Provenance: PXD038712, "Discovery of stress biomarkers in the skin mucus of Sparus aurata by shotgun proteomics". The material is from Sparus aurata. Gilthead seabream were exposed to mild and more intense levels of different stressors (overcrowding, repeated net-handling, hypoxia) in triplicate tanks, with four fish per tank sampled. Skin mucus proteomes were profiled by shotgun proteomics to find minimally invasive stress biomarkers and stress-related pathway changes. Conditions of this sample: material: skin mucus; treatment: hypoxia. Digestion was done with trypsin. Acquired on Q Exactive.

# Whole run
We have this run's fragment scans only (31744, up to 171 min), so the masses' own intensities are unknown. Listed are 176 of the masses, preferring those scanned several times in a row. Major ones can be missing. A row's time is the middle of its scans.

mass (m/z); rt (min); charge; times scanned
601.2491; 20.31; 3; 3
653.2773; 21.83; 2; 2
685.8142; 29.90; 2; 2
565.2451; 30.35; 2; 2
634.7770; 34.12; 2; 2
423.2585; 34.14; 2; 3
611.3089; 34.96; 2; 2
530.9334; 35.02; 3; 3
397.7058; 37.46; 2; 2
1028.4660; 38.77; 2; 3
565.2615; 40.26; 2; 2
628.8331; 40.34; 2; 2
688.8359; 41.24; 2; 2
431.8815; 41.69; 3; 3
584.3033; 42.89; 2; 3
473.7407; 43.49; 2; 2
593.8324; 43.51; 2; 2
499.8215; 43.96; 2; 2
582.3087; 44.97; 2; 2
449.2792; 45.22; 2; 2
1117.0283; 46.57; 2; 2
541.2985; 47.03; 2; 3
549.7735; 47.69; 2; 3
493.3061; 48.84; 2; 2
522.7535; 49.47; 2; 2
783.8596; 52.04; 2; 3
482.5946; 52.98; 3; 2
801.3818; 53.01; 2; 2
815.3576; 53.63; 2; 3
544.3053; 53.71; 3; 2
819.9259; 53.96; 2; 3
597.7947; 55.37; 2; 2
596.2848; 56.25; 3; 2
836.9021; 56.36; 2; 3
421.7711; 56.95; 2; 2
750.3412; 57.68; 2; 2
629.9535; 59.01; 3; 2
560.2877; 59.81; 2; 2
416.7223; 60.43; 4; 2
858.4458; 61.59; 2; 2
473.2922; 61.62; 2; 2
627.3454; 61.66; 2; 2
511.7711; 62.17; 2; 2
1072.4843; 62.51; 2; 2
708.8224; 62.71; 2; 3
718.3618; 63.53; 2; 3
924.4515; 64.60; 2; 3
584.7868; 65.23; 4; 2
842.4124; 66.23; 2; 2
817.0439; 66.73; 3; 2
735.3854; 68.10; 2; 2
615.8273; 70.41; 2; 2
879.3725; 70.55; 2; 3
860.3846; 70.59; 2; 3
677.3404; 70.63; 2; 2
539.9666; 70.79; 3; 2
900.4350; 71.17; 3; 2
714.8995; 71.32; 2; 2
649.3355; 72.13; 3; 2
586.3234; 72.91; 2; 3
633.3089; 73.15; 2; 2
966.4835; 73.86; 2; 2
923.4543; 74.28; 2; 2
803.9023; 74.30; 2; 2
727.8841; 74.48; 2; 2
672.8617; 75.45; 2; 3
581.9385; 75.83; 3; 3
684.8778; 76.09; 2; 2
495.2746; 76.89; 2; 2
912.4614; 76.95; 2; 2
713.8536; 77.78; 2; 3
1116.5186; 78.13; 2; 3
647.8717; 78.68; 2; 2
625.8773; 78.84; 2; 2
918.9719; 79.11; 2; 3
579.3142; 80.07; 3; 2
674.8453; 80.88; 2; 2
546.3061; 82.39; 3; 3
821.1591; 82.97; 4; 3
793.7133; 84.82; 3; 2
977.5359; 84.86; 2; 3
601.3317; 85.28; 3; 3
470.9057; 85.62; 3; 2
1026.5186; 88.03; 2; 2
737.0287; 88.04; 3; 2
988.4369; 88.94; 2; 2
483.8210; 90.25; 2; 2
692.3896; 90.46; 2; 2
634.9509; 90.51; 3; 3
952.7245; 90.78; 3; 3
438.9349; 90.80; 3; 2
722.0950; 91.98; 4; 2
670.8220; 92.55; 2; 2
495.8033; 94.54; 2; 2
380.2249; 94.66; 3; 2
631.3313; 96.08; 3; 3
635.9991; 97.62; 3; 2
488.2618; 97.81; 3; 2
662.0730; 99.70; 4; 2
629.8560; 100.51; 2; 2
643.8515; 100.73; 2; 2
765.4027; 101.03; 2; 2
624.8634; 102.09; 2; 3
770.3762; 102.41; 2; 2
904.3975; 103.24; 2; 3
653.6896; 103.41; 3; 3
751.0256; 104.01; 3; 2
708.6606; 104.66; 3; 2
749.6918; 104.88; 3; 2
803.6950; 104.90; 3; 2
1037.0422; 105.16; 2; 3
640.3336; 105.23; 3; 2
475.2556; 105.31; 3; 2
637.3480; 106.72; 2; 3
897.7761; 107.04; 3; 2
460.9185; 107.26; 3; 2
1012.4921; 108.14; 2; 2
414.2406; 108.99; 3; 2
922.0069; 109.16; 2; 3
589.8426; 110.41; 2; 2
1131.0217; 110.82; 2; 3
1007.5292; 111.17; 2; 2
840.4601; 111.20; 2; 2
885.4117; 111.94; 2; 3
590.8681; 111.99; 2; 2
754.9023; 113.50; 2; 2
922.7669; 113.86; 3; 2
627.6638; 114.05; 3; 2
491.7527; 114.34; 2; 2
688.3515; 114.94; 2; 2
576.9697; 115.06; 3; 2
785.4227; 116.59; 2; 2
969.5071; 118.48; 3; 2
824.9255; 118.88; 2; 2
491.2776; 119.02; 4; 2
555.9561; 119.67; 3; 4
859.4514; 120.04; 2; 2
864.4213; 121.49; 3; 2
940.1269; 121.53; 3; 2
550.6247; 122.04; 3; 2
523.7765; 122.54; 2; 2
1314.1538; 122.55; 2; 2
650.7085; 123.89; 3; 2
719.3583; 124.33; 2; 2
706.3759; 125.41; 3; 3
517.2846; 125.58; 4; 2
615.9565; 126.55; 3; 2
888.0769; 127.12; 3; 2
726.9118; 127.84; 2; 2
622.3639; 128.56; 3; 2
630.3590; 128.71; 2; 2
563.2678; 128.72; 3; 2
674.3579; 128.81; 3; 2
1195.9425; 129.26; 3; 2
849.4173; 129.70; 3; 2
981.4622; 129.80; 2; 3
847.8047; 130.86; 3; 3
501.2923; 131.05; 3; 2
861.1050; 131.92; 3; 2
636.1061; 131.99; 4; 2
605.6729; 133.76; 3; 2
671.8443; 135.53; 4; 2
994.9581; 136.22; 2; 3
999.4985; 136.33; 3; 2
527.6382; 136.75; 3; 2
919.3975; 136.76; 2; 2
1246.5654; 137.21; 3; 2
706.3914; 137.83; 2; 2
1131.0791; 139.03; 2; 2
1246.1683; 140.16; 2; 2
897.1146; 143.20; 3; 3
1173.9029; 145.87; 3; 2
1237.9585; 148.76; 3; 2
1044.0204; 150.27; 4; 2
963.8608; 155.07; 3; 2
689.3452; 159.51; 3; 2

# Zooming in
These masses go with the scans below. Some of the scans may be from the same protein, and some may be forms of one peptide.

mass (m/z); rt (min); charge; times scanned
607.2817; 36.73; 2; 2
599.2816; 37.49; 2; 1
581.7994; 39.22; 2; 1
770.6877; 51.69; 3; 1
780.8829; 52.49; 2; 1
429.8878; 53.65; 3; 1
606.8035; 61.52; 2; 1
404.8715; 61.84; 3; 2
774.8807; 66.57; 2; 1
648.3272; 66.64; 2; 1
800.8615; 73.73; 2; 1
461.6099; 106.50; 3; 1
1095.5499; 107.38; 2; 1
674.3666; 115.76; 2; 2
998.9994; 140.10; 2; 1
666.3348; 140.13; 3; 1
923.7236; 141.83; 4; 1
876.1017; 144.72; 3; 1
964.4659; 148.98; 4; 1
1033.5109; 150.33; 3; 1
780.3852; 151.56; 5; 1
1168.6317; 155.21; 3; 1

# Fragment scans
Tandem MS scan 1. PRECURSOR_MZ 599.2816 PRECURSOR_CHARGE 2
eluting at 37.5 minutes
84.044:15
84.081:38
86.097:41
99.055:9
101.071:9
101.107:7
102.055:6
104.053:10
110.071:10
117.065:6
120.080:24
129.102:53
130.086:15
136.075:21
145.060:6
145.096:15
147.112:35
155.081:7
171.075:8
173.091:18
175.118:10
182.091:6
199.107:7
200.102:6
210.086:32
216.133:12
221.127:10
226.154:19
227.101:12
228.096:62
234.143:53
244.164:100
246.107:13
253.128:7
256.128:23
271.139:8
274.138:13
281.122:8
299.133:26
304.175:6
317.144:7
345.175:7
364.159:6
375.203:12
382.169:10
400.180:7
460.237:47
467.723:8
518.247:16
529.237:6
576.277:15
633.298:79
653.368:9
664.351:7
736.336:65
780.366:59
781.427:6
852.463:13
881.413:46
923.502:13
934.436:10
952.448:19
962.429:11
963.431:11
Assignments:
147.112	y1
244.164	y2
375.203	y3
576.277	y6
633.298	y7
780.366	y8
881.413	y9
952.448	y10
145.060	b2
246.107	b3
317.144	b4
129.102	y1-H2O
130.086	y1-NH3
226.154	y2-H2O
382.169	y8-NH3++
934.436	y10-H2O
467.723	y10-H2O++
518.247	y11-H2O++
228.096	b3-H2O
299.133	b4-H2O
400.180	b5-H2O
117.065	a2
145.096	int. TA-CO
155.081	int. TA-H2O
173.091	int. TA
256.128	int. TAT-H2O
274.138	int. TAT
84.081	imm(K-NH3)
101.107	imm(K)
104.053	imm(M)
120.080	imm(F)
Best candidate: GSTATFGGGSMPK 0.99
From: Protein disulfide-isomerase A6 (PDIA6, A0A671WDS1)

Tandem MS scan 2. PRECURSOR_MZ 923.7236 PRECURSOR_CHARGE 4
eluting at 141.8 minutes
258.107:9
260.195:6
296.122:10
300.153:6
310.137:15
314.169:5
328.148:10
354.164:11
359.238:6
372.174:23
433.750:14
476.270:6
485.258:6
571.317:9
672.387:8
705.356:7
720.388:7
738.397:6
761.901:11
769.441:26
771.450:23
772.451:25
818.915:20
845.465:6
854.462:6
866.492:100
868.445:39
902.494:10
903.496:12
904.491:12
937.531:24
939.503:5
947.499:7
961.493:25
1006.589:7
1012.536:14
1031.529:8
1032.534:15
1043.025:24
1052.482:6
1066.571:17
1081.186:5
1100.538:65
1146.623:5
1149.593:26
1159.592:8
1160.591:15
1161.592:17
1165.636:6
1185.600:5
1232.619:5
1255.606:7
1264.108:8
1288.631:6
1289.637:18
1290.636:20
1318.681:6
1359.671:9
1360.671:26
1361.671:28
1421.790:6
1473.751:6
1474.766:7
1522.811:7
Assignments:
476.270	y4
672.387	y6
769.441	y7
866.492	y8
433.750	y8++
937.531	y9
1066.571	y10
1165.636	y11
571.317	b5
1012.536	b9
1149.593	b10
705.356	b12++
761.901	b13++
818.915	b14++
961.493	b16++
1043.025	b17++
1100.538	b18++
1264.108	b21++
1474.766	y14-H2O
1255.606	b21-NH3++
300.153	int. VEA
310.137	int. PTE-H2O
314.169	int. EAL
328.148	int. PTE
Best candidate: RISVDEALQHPYINVWYDPTEVEAPPPVITDK 0.99
From: Stress-activated protein kinase JNK (MAPK8, A0A671YDI0)

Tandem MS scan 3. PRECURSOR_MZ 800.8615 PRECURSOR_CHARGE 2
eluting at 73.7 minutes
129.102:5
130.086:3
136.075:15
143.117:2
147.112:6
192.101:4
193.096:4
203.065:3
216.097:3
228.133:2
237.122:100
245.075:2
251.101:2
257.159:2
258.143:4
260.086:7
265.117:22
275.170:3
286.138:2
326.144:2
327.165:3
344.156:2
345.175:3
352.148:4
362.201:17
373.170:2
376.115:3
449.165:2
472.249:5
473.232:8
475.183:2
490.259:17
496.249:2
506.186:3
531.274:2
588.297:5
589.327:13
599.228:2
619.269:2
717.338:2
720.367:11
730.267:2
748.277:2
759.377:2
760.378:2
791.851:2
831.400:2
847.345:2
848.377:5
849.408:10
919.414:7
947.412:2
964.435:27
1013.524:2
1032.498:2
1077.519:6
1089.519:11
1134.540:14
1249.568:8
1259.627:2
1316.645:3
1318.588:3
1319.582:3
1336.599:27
Assignments:
147.112	y1
275.170	y2
362.201	y3
490.259	y4
589.327	y5
720.367	y6
849.408	y7
964.435	y8
1077.519	y9
1134.540	y10
1249.568	y11
1336.599	y12
265.117	b2
352.148	b3
129.102	y1-H2O
130.086	y1-NH3
257.159	y2-H2O
258.143	y2-NH3
345.175	y3-NH3
472.249	y4-H2O
473.232	y4-NH3
831.400	y7-H2O
947.412	y8-NH3
1318.588	y12-H2O
1319.582	y12-NH3
449.165	b4-H2O
506.186	b5-H2O
619.269	b6-H2O
237.122	a2
791.851	parent-H2O++
203.065	int. SD
216.097	int. QS
228.133	int. VQ
245.075	int. DE
251.101	int. YS
260.086	int. SDG
286.138	int. DGL
326.144	int. QSQ-H2O
344.156	int. QSQ
373.170	int. SDGL
376.115	int. DEM
475.183	int. DEMV
136.075	imm(Y)
Best candidate: TYSDGLDEMVQSQK 0.99
From: Anterior gradient 1 (agr1, A0A671VTW1)

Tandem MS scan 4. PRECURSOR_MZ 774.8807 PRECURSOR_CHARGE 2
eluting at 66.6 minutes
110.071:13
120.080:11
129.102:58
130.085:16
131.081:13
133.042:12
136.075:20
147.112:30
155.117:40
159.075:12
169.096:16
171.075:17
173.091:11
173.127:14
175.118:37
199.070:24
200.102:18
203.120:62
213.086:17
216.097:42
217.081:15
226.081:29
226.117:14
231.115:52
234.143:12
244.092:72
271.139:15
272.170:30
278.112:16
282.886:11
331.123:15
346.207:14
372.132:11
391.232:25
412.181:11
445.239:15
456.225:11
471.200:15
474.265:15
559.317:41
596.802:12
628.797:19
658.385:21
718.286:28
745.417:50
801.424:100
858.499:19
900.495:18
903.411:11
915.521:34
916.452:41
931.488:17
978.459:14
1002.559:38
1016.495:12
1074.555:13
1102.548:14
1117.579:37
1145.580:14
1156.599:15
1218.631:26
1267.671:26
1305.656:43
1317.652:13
Assignments:
175.118	y1
272.170	y2
559.317	y5
658.385	y6
745.417	y7
858.499	y8
915.521	y9
1002.559	y10
1117.579	y11
1218.631	y12
1305.656	y13
244.092	b2
331.123	b3
226.081	b2-H2O
216.097	a2
Best candidate: NESTDSGLSVSSLPR 0.99
From: Transcriptional coactivator YAP1-like (LOC115594259, A0A671WMR2)

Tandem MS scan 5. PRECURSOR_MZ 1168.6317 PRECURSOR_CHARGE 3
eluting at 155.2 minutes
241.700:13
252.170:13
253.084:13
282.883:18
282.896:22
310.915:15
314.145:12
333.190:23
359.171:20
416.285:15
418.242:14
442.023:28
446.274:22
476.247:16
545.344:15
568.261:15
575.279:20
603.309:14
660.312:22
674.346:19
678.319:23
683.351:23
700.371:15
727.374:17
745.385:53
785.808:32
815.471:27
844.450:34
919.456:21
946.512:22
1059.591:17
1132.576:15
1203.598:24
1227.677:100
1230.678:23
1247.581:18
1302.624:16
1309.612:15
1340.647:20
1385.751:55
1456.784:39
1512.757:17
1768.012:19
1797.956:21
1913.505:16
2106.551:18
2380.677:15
Assignments: no ion series assigned
Best candidate: unknown

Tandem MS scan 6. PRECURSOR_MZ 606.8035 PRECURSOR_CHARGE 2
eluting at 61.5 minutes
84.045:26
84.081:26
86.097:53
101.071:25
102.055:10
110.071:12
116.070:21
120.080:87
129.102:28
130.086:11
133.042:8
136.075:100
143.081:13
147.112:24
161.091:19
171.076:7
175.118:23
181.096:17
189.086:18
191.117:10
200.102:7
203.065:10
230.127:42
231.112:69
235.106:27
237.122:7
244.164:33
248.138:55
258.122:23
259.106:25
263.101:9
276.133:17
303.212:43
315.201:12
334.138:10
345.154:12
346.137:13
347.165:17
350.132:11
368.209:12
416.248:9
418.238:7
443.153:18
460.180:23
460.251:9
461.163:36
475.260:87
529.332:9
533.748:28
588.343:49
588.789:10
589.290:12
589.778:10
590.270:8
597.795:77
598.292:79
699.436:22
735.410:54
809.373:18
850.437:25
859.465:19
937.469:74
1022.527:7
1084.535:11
Assignments:
147.112	y1
303.212	y2
418.238	y3
475.260	y4
588.343	y5
735.410	y6
368.209	y6++
850.437	y7
937.469	y8
1084.535	y9
276.133	b2
533.748	b9++
129.102	y1-H2O
130.086	y1-NH3
258.122	b2-H2O
259.106	b2-NH3
345.154	b3-H2O
346.137	b3-NH3
460.180	b4-H2O
461.163	b4-NH3
101.071	a1
248.138	a2
597.795	parent-H2O++
598.292	parent-NH3++
203.065	int. SD
235.106	int. FS
263.101	int. DF
350.132	int. FSD
84.045	imm(Q-NH3)
84.081	imm(K-NH3)
86.097	imm(L/I)
120.080	imm(F)
Best candidate: QFSDFLGDRK 0.99
From: glutathione transferase (GSTM3, A0A671TME4)

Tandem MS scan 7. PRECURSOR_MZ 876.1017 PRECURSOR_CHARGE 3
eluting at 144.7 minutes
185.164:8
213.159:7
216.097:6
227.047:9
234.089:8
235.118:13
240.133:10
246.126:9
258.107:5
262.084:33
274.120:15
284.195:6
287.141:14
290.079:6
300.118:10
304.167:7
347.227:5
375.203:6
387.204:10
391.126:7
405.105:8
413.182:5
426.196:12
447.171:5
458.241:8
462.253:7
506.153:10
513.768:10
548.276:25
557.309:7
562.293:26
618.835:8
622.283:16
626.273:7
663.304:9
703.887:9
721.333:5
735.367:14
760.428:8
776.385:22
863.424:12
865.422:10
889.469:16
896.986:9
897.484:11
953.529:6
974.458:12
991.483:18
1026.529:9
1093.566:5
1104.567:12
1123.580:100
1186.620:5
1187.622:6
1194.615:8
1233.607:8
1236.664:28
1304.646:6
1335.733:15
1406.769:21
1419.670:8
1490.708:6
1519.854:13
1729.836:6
Assignments:
548.276	y6
663.304	y7
776.385	y8
889.469	y9
1026.529	y10
513.768	y10++
1123.580	y11
562.293	y11++
1236.664	y12
618.835	y12++
1335.733	y13
1406.769	y14
703.887	y14++
1519.854	y15
760.428	y15++
896.986	y17++
953.529	y18++
262.084	b2
391.126	b3
506.153	b4
234.089	a2
185.164	int. VL-CO
213.159	int. VL
216.097	int. SQ
235.118	int. PH
246.126	int. LC(+57.02)-CO
274.120	int. LC(+57.02)
284.195	int. IAV
290.079	int. C(+57.02)E
387.204	int. LC(+57.02)I
405.105	int. C(+57.02)ED
458.241	int. C(+57.02)IIA
897.484	y17++ 13C
Best candidate: TC(+57.02)EDSQLC(+57.02)IIAVLPHILDTGASGR 0.99
From: Protein disulfide-isomerase A6 (PDIA6, A0A671WDS1)

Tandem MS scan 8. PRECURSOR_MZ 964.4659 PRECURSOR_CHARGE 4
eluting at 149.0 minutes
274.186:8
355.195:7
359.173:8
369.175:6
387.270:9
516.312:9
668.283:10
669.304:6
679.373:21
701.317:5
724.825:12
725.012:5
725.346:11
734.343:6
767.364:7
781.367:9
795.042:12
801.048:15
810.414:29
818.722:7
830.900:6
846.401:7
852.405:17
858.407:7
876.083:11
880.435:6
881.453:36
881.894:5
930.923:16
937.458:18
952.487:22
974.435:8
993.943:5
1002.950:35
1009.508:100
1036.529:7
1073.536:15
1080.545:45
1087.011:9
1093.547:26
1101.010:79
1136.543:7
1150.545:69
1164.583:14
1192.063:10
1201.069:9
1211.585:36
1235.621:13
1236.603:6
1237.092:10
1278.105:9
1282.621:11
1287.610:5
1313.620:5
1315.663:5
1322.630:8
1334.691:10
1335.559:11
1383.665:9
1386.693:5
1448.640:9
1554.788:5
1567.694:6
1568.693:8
Assignments:
274.186	y2
387.270	y3
516.312	y4
679.373	y5
810.414	y6
881.453	y7
952.487	y8
1009.508	y9
1080.545	y10
1211.585	y11
1282.621	y12
1383.665	y13
1567.694	b13
930.923	b16++
974.435	b17++
1002.950	b18++
701.317	b19+++
1101.010	b20++
734.343	b20+++
1150.545	b21++
767.364	b21+++
1201.069	b22++
801.048	b22+++
858.407	b24+++
1322.630	b25++
993.943	b18-H2O++
1192.063	b22-H2O++
1278.105	b24-H2O++
1313.620	b25-H2O++
1568.693	b13 13C
Best candidate: IQDEDRESQFGYVHGVSGPVVTATAMAGAAMYELVR 0.99
From: a variant or close relative of H(+)-transporting two-sector ATPase (ATP6V1A, A0A671W5Z2)

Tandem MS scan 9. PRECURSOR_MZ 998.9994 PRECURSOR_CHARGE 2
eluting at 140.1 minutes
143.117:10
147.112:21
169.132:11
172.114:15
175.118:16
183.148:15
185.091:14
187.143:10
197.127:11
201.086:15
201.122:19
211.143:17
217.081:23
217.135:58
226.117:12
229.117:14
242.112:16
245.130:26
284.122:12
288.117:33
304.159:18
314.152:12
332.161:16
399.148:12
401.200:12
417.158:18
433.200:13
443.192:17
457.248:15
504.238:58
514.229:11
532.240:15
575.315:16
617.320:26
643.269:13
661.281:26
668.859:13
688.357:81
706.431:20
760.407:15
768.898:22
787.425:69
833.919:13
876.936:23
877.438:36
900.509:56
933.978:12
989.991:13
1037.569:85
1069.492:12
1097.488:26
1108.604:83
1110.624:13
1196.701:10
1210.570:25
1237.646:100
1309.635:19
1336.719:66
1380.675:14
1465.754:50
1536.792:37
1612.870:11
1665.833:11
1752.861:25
Assignments:
304.159	y2
433.200	y3
504.238	y4
617.320	y5
688.357	y6
787.425	y7
900.509	y8
1037.569	y9
1108.604	y10
1237.646	y11
1336.719	y12
668.859	y12++
1465.754	y13
1536.792	y14
768.898	y14++
1665.833	y15
1752.861	y16
876.936	y16++
245.130	b2
332.161	b3
532.240	b5
661.281	b6
1097.488	b10
1210.570	b11
1309.635	b12
1380.675	b13
314.152	b3-H2O
443.192	b4-H2O
514.229	b5-H2O
643.269	b6-H2O
217.135	a2
1069.492	a10
989.991	parent-H2O++
201.086	int. EA
201.122	int. LS
217.081	int. SE
229.117	int. EV
288.117	int. SEA
401.200	int. LSEA
417.158	int. SEAE
877.438	y16++ 13C
Best candidate: MLSEAEVEAHLVAIAERE 0.99
From: Proteasome subunit alpha type (LOC115597562, A0A671UPK0)

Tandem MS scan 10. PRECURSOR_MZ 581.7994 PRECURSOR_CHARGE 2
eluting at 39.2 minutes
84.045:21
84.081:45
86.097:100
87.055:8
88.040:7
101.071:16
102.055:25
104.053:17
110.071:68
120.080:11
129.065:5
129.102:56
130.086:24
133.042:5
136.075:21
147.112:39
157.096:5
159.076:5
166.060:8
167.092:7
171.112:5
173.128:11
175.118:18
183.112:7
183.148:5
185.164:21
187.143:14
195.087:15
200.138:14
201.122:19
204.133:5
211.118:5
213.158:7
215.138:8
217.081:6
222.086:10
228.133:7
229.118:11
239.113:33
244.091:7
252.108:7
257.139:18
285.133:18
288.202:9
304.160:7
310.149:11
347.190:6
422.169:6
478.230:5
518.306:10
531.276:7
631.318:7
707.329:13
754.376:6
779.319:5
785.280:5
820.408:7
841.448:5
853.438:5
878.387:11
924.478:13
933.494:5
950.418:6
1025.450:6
Assignments:
147.112	y1
347.190	y3
478.230	y4
754.376	y6
853.438	y7
924.478	y8
531.276	y9++
239.113	b2
310.149	b3
129.102	y1-H2O
130.086	y1-NH3
211.118	a2
84.045	imm(E-H2O)
84.081	imm(K-NH3)
86.097	imm(L/I)
102.055	imm(E)
104.053	imm(M)
110.071	imm(H)
136.075	imm(Y)
Best candidate: THAVYLMAEK 0.99
From: Uncharacterized LOC115577661 (LOC115577661, A0A671USF7)

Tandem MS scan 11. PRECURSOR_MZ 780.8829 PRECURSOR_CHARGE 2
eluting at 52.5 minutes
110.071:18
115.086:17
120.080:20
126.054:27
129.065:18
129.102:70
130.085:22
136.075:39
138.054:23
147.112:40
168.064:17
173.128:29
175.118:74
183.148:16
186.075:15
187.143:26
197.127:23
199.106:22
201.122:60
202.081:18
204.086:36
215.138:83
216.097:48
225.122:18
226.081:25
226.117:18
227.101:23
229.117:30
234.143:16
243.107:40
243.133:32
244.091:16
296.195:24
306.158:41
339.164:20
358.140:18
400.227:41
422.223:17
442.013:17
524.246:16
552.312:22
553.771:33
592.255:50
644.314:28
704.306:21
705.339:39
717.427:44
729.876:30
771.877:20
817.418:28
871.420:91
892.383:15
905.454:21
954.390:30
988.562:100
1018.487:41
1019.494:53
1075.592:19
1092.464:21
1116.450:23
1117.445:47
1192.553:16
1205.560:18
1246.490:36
Assignments:
147.112	y1
592.255	y5
705.339	y6
905.454	y8
1019.494	y9
243.133	b2
129.102	y1-H2O
130.085	y1-NH3
225.122	b2-H2O
339.164	b3-H2O
524.246	b5-H2O
215.138	a2
771.877	parent-H2O++
Best candidate: EINNANSILSDENK 0.90
From: DnaJ (Hsp40) homolog, subfamily C, member 5 gamma b (dnajc5gb, A0A671WBH6)

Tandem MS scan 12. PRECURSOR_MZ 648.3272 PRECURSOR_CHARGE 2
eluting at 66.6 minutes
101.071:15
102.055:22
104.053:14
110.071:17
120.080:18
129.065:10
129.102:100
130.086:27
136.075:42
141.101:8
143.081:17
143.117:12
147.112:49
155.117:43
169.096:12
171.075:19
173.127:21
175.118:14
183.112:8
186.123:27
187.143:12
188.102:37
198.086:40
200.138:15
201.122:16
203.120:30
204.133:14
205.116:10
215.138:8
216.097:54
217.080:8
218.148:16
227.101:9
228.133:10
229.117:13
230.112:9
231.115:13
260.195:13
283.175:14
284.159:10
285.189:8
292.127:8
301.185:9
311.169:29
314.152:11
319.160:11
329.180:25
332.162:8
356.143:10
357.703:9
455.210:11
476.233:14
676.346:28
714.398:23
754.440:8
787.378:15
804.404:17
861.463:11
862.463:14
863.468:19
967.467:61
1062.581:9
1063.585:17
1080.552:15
Assignments:
147.112	y1
218.148	y2
476.233	y4
676.346	y6
804.404	y7
967.467	y8
1080.552	y9
216.097	b2
329.180	b3
129.102	y1-H2O
130.086	y1-NH3
200.138	y2-H2O
201.122	y2-NH3
787.378	y7-NH3
198.086	b2-H2O
311.169	b3-H2O
188.102	a2
301.185	a3
101.071	imm(Q)
102.055	imm(E)
136.075	imm(Y)
Best candidate: NTIYQSIEEAK 0.99
From: Rho-associated protein kinase 2 (ROCK2, A0A671WEK3)

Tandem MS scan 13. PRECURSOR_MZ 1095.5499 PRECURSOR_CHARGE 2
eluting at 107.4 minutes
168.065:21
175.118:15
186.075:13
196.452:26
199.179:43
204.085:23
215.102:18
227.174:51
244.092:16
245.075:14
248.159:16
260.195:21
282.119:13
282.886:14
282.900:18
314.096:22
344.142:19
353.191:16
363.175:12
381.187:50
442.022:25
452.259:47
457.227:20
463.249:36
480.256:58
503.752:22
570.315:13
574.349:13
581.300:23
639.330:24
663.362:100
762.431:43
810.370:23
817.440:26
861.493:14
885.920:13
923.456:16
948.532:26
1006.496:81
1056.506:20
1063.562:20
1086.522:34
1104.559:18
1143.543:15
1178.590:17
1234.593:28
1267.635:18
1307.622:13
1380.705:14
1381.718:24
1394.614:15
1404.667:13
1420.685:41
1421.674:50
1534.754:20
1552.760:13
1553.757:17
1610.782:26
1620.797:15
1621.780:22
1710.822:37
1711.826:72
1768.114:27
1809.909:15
Assignments:
260.195	y2
574.349	y5
817.440	y7
1104.559	y10
1267.635	y11
1380.705	y12
1552.760	y14
1710.822	y16
1809.909	y17
381.187	b4
480.256	b5
581.300	b6
810.370	b9
923.456	b10
1086.522	b11
1143.543	b12
1534.754	y14-H2O
363.175	b4-H2O
353.191	a4
452.259	a5
282.119	int. GSH
1381.718	y12 13C
1553.757	y14 13C
1711.826	y16 13C
Best candidate: VGSHVTGGDIYGMVNENSLIK 0.99
From: a variant or close relative of H(+)-transporting two-sector ATPase (ATP6V1A, A0A671W5Z2)

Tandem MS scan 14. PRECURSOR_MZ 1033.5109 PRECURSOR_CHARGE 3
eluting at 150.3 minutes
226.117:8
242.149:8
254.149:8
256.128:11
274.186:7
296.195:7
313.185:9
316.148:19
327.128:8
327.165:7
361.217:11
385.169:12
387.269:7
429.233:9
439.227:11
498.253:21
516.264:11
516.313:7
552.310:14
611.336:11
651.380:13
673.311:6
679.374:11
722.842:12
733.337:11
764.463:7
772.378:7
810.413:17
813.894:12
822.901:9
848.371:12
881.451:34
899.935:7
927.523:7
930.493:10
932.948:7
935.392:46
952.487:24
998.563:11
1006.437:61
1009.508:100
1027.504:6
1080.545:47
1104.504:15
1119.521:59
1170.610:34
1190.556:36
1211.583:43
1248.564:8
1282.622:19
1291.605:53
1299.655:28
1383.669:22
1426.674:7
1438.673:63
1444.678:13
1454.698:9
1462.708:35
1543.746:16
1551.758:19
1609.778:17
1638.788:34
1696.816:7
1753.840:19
Compared with scan 8, the neutral mass is about 756.32 Da lighter. Shared peaks include that scan's y6, y7, y8, y9, y10, y11, y12 and y13. Moved by the same mass, divided by the ion's charge: scan 8's b20++ to 722.842 (b14++ here), b21++ to 772.378 (b15++ here), b22++ to 822.901 (b16++ here).
Assignments:
274.186	y2
387.269	y3
516.313	y4
679.374	y5
810.413	y6
881.451	y7
952.487	y8
1009.508	y9
1080.545	y10
1211.583	y11
1282.622	y12
1383.669	y13
1454.698	y14
1104.504	b10
1248.564	b12
673.311	b13++
1444.678	b14
722.842	b14++
1543.746	b15
772.378	b15++
822.901	b16++
327.128	b3-H2O
1426.674	b14-H2O
813.894	b16-H2O++
899.935	b18-H2O++
1027.504	parent-H2O+++
254.149	int. GPV
296.195	int. PVV
Best candidate: ESQFGYVHGVSGPVVTATAMAGAAMYELVR 0.99
From: H(+)-transporting two-sector ATPase (ATP6V1A, A0A671W5Z2)

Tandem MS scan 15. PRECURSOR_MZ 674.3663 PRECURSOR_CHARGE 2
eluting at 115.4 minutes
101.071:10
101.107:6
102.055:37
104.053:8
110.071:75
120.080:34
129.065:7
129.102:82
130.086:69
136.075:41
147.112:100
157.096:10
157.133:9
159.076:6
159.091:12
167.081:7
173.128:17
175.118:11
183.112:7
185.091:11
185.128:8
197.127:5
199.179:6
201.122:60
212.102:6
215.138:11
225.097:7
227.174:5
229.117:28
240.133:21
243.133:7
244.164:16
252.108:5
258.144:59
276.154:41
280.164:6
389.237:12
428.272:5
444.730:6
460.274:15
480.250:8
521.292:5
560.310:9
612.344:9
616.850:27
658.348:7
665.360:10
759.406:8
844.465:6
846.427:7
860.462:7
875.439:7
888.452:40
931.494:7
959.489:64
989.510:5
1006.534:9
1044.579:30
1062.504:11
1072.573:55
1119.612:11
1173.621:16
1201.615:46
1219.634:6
Assignments:
147.112	y1
276.154	y2
389.237	y3
460.274	y4
1006.534	y8
1119.612	y9
560.310	y9++
616.850	y10++
229.117	b2
612.344	b5
759.406	b6
888.452	b7
444.730	b7++
959.489	b8
480.250	b8++
1072.573	b9
1201.615	b10
129.102	y1-H2O
130.086	y1-NH3
258.144	y2-H2O
201.122	a2
860.462	a7
931.494	a8
1044.579	a9
1173.621	a10
665.360	parent-H2O++
157.133	int. AL-CO
185.128	int. AL
199.179	int. LL-CO
215.138	int. LE-CO
227.174	int. LL
243.133	int. LE
101.107	imm(K)
102.055	imm(E)
120.080	imm(F)
Best candidate: DLLNRFEALEK 0.99
From: glutathione transferase (GSTM3, A0A671TME4)

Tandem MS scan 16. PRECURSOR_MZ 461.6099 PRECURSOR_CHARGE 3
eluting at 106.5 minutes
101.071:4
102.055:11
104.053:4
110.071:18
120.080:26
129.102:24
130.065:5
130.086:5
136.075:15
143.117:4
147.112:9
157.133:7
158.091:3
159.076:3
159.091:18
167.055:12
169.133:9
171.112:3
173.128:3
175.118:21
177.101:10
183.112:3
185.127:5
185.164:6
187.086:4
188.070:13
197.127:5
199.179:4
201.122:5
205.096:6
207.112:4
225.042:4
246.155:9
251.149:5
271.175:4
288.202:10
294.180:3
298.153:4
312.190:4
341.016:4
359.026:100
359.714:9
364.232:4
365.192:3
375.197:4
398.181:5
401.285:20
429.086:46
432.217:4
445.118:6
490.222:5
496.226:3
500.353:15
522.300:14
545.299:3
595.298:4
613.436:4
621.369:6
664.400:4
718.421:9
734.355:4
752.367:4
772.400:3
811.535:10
Assignments:
175.118	y1
288.202	y2
401.285	y3
500.353	y4
613.436	y5
811.535	y7
158.091	y1-NH3
271.175	y2-NH3
752.367	b7-H2O
102.055	a1
159.076	a2
294.180	int. PTL-H2O
312.190	int. PTL
159.091	imm(W)
Best candidate: EGAWKPTLVILR 0.99
From: Actin-related protein 2/3 complex subunit (ARPC1B, A0A671U5M1)

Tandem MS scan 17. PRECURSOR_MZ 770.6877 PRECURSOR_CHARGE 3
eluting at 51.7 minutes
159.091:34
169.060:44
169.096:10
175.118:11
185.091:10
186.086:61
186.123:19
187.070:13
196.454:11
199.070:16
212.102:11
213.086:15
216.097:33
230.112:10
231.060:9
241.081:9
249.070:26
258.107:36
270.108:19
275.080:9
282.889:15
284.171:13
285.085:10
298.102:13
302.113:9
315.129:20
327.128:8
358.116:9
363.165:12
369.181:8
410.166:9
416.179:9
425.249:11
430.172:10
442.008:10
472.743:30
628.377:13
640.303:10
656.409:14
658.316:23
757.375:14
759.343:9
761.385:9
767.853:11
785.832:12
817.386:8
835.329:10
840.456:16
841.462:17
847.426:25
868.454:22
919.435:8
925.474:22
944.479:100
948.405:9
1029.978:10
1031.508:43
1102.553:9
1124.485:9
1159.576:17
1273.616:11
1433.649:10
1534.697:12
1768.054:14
Assignments:
284.171	y2
847.426	y7
944.479	y8
472.743	y8++
1031.508	y9
1102.553	y10
1159.576	y11
1273.616	y12
1433.649	y13
1534.697	y14
767.853	y14++
817.386	y15++
919.435	y17++
186.086	b2
315.129	b3
169.060	b2-NH3
298.102	b3-NH3
759.343	b8-NH3
185.091	int. SP
216.097	int. SAG
230.112	int. QE-CO
258.107	int. QE
275.080	int. C(+57.02)N
363.165	int. SAGF
416.179	int. QESA
Best candidate: GQESAGFVTC(+57.02)NGASPPTYTTHK 0.99
From: Amidophosphoribosyltransferase (PPAT, A0A671TWE0)

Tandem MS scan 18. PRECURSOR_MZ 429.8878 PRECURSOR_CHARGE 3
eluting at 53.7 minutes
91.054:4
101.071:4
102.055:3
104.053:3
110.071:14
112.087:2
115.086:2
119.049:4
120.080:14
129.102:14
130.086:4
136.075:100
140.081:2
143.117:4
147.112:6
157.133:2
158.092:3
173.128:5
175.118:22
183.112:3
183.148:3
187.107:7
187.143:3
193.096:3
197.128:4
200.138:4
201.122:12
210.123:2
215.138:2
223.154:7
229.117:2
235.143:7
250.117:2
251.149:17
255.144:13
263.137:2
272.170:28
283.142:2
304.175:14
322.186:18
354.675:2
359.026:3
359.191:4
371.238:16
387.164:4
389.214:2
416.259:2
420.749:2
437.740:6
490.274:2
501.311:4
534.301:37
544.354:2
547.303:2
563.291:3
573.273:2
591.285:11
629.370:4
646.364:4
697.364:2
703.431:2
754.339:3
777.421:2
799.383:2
Assignments:
175.118	y1
272.170	y2
371.238	y3
534.301	y4
697.364	y5
251.149	b2
322.186	b3
210.123	b4++
591.285	b6
158.092	y1-NH3
255.144	y2-NH3
304.175	b3-H2O
573.273	b6-H2O
223.154	a2
563.291	a6
197.128	int. VP
235.143	int. YV-CO
263.137	int. YV
110.071	imm(H)
112.087	imm(R-NH3)
136.075	imm(Y)
Best candidate: HLAPDGYYVPR 0.99
From: Anterior gradient 1 (agr1, A0A671VTW1)

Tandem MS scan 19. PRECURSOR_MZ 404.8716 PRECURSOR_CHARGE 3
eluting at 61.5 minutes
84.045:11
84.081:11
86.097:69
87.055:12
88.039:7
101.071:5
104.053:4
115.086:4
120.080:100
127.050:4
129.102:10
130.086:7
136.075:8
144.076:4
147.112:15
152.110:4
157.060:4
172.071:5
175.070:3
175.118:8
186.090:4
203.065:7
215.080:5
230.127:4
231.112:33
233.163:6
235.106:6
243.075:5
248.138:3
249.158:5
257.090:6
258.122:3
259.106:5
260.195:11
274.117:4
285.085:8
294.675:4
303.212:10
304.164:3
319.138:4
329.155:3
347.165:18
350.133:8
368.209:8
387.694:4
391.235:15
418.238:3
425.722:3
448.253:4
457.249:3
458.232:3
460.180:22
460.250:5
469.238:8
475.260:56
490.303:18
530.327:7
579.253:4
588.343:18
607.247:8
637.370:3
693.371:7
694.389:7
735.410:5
The same neutral mass as scan 6, at another charge and at about the same time. The peaks in common include that scan's y1, y2, y3, y4, y5, y6 and y6++.
Assignments:
147.112	y1
303.212	y2
152.110	y2++
418.238	y3
475.260	y4
588.343	y5
294.675	y5++
735.410	y6
368.209	y6++
425.722	y7++
469.238	y8++
129.102	y1-H2O
130.086	y1-NH3
457.249	y4-H2O
458.232	y4-NH3
258.122	b2-H2O
259.106	b2-NH3
460.180	b4-H2O
607.247	b5-H2O
101.071	a1
248.138	a2
175.070	int. SD-CO
203.065	int. SD
235.106	int. FS
329.155	int. GDR
350.133	int. FSD
84.045	imm(Q-NH3)
84.081	imm(K-NH3)
86.097	imm(L/I)
88.039	imm(D)
120.080	imm(F)
Best candidate: QFSDFLGDRK 0.99
From: glutathione transferase (GSTM3, A0A671TME4)

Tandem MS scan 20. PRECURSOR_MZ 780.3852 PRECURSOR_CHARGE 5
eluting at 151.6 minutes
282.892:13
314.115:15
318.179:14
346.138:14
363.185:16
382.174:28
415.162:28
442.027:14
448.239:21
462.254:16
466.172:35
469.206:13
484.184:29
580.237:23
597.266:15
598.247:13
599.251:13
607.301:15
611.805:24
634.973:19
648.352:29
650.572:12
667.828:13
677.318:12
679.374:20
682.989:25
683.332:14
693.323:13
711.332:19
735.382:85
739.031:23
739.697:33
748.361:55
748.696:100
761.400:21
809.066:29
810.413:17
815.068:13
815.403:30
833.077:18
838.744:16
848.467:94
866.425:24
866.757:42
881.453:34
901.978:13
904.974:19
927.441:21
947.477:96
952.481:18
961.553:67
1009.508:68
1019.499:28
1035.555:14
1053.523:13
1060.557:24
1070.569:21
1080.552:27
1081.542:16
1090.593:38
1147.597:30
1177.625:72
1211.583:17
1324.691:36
Assignments:
679.374	y5
810.413	y6
881.453	y7
952.481	y8
1009.508	y9
1080.552	y10
1211.583	y11
634.973	b16+++
682.989	b18+++
748.361	b20+++
815.068	b22+++
838.744	b23+++
683.332	y13-H2O++
748.696	b20+++ 13C
815.403	b22+++ 13C
Best candidate: IRDEERESQFGYVHGVSGPVVTATAMAGAAMYELVR picked at isotope +1 0.25; else IRDEERESQ(+0.98)FGYVHGVSGPVVTATAMAGAAMYELVR 0.05
From: H(+)-transporting two-sector ATPase (ATP6V1A, A0A671W5Z2), if the peptide is right

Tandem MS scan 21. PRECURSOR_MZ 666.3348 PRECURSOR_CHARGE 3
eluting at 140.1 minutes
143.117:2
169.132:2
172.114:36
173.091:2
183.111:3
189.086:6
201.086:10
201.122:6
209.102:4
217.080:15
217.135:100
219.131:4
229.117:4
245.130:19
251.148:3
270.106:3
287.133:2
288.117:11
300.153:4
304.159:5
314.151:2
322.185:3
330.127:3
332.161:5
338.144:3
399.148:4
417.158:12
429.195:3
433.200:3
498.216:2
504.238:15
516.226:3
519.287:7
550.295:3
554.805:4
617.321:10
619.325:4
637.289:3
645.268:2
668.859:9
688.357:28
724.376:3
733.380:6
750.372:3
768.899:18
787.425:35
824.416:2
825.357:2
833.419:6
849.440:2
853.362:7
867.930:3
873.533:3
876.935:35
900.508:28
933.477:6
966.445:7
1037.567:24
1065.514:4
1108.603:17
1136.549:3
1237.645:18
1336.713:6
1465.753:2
Same neutral mass as scan 9, at another charge and at about the same time. Recurring here: scan 9's y9, y10, y11, y12, y12++, y13, y14++ and y16++.
Assignments:
304.159	y2
433.200	y3
504.238	y4
617.321	y5
688.357	y6
787.425	y7
900.508	y8
1037.567	y9
519.287	y9++
1108.603	y10
554.805	y10++
1237.645	y11
619.325	y11++
1336.713	y12
668.859	y12++
1465.753	y13
733.380	y13++
768.899	y14++
833.419	y15++
876.935	y16++
933.477	y17++
245.130	b2
332.161	b3
287.133	y2-NH3
724.376	y13-H2O++
824.416	y15-H2O++
867.930	y16-H2O++
314.151	b3-H2O
217.135	a2
173.091	int. EA-CO
183.111	int. LS-H2O
189.086	int. SE-CO
201.086	int. EA
201.122	int. LS
209.102	int. AH
217.080	int. SE
229.117	int. EV
251.148	int. HL
270.106	int. SEA-H2O
288.117	int. SEA
300.153	int. AEV
322.185	int. AHL
330.127	int. EAE
338.144	int. EAH
417.158	int. SEAE
429.195	int. EAEV
Best candidate: MLSEAEVEAHLVAIAERE 0.90
From: Proteasome subunit alpha type (LOC115597562, A0A671UPK0)

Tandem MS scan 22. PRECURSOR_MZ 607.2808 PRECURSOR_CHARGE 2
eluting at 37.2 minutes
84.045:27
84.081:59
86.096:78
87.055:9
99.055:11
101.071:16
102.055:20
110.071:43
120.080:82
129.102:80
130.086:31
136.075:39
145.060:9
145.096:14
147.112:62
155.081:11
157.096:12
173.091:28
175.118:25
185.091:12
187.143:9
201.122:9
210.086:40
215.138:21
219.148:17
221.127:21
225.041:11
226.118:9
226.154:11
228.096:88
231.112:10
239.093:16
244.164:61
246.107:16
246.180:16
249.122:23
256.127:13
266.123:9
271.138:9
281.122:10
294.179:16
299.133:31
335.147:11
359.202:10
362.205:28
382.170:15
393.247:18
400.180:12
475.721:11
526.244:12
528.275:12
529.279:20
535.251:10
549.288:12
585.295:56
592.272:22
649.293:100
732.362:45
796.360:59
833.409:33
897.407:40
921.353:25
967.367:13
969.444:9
Against scan 1, the neutral mass is about 16.00 Da heavier. The peaks in common include that scan's b2, b3, y1 and y2. Shifted by that mass: that scan's y6 to 592.272, y7 to 649.293, y8 to 796.360, y9 to 897.407.
Assignments:
147.112	y1
244.164	y2
535.251	y5
592.272	y6
649.293	y7
796.360	y8
897.407	y9
145.060	b2
246.107	b3
129.102	y1-H2O
130.086	y1-NH3
226.154	y2-H2O
528.275	y6-CH4SO
585.295	y7-CH4SO
732.362	y8-CH4SO
833.409	y9-CH4SO
475.721	y10-H2O++
526.244	y11-H2O++
228.096	b3-H2O
299.133	b4-H2O
400.180	b5-H2O
84.081	imm(K-NH3)
120.080	imm(F)
Best candidate: GSTATFGGGSM(+15.99)PK 0.99
From: Protein disulfide-isomerase A6 (PDIA6, A0A671WDS1)

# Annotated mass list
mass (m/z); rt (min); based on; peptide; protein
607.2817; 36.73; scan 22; GSTATFGGGSM(+15.99)PK; PDIA6
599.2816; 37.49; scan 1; GSTATFGGGSMPK; PDIA6
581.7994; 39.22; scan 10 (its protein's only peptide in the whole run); THAVYLMAEK; Uncharacterized LOC115577661 (A0A671USF7) (rests on one peptide)
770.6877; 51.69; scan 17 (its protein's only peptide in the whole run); GQESAGFVTC(+57.02)NGASPPTYTTHK; PPAT (rests on one peptide)
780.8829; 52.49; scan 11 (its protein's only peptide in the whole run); EINNANSILSDENK; dnajc5gb (rests on one peptide)
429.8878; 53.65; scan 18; HLAPDGYYVPR; agr1
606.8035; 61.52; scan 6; QFSDFLGDRK; GSTM3
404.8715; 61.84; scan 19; QFSDFLGDRK; GSTM3
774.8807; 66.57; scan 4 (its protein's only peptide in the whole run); NESTDSGLSVSSLPR; Transcriptional coactivator YAP1-like (A0A671WMR2) (rests on one peptide)
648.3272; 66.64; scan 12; NTIYQSIEEAK; ROCK2
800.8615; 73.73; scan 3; TYSDGLDEMVQSQK; agr1
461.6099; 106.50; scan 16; EGAWKPTLVILR; ARPC1B
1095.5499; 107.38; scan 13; VGSHVTGGDIYGMVNENSLIK; a variant or close relative of ATP6V1A
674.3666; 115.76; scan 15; DLLNRFEALEK; GSTM3
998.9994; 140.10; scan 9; MLSEAEVEAHLVAIAERE; Proteasome subunit alpha type (A0A671UPK0)
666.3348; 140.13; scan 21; MLSEAEVEAHLVAIAERE; Proteasome subunit alpha type (A0A671UPK0)
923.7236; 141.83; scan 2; RISVDEALQHPYINVWYDPTEVEAPPPVITDK; MAPK8
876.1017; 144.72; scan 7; TC(+57.02)EDSQLC(+57.02)IIAVLPHILDTGASGR; PDIA6
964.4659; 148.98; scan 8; IQDEDRESQFGYVHGVSGPVVTATAMAGAAMYELVR; a variant or close relative of ATP6V1A
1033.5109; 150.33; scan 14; ESQFGYVHGVSGPVVTATAMAGAAMYELVR; ATP6V1A
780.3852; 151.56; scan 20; IRDEERESQFGYVHGVSGPVVTATAMAGAAMYELVR picked at isotope +1 (only a guess); ATP6V1A, if the peptide is right
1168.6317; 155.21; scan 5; unlabelled; -

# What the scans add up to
- Scans 1, 7 and 22: 2 peptides of Protein disulfide-isomerase A6 (PDIA6, A0A671WDS1). These scans cover residues 295-318 and 398-410 of its 446 residues.
- Scans 3 and 18: 2 peptides of Anterior gradient 1 (agr1, A0A671VTW1). These scans cover residues 46-59 and 107-117 of its 165 residues.
- Scans 6, 15 and 19: 2 peptides of glutathione transferase (GSTM3, A0A671TME4). These scans cover residues 136-145 and 182-192 of its 219 residues.
- Scans 8, 13 and 14: 3 peptides of H(+)-transporting two-sector ATPase (ATP6V1A, A0A671W5Z2) or of its close relatives. Scan 20 may belong here too.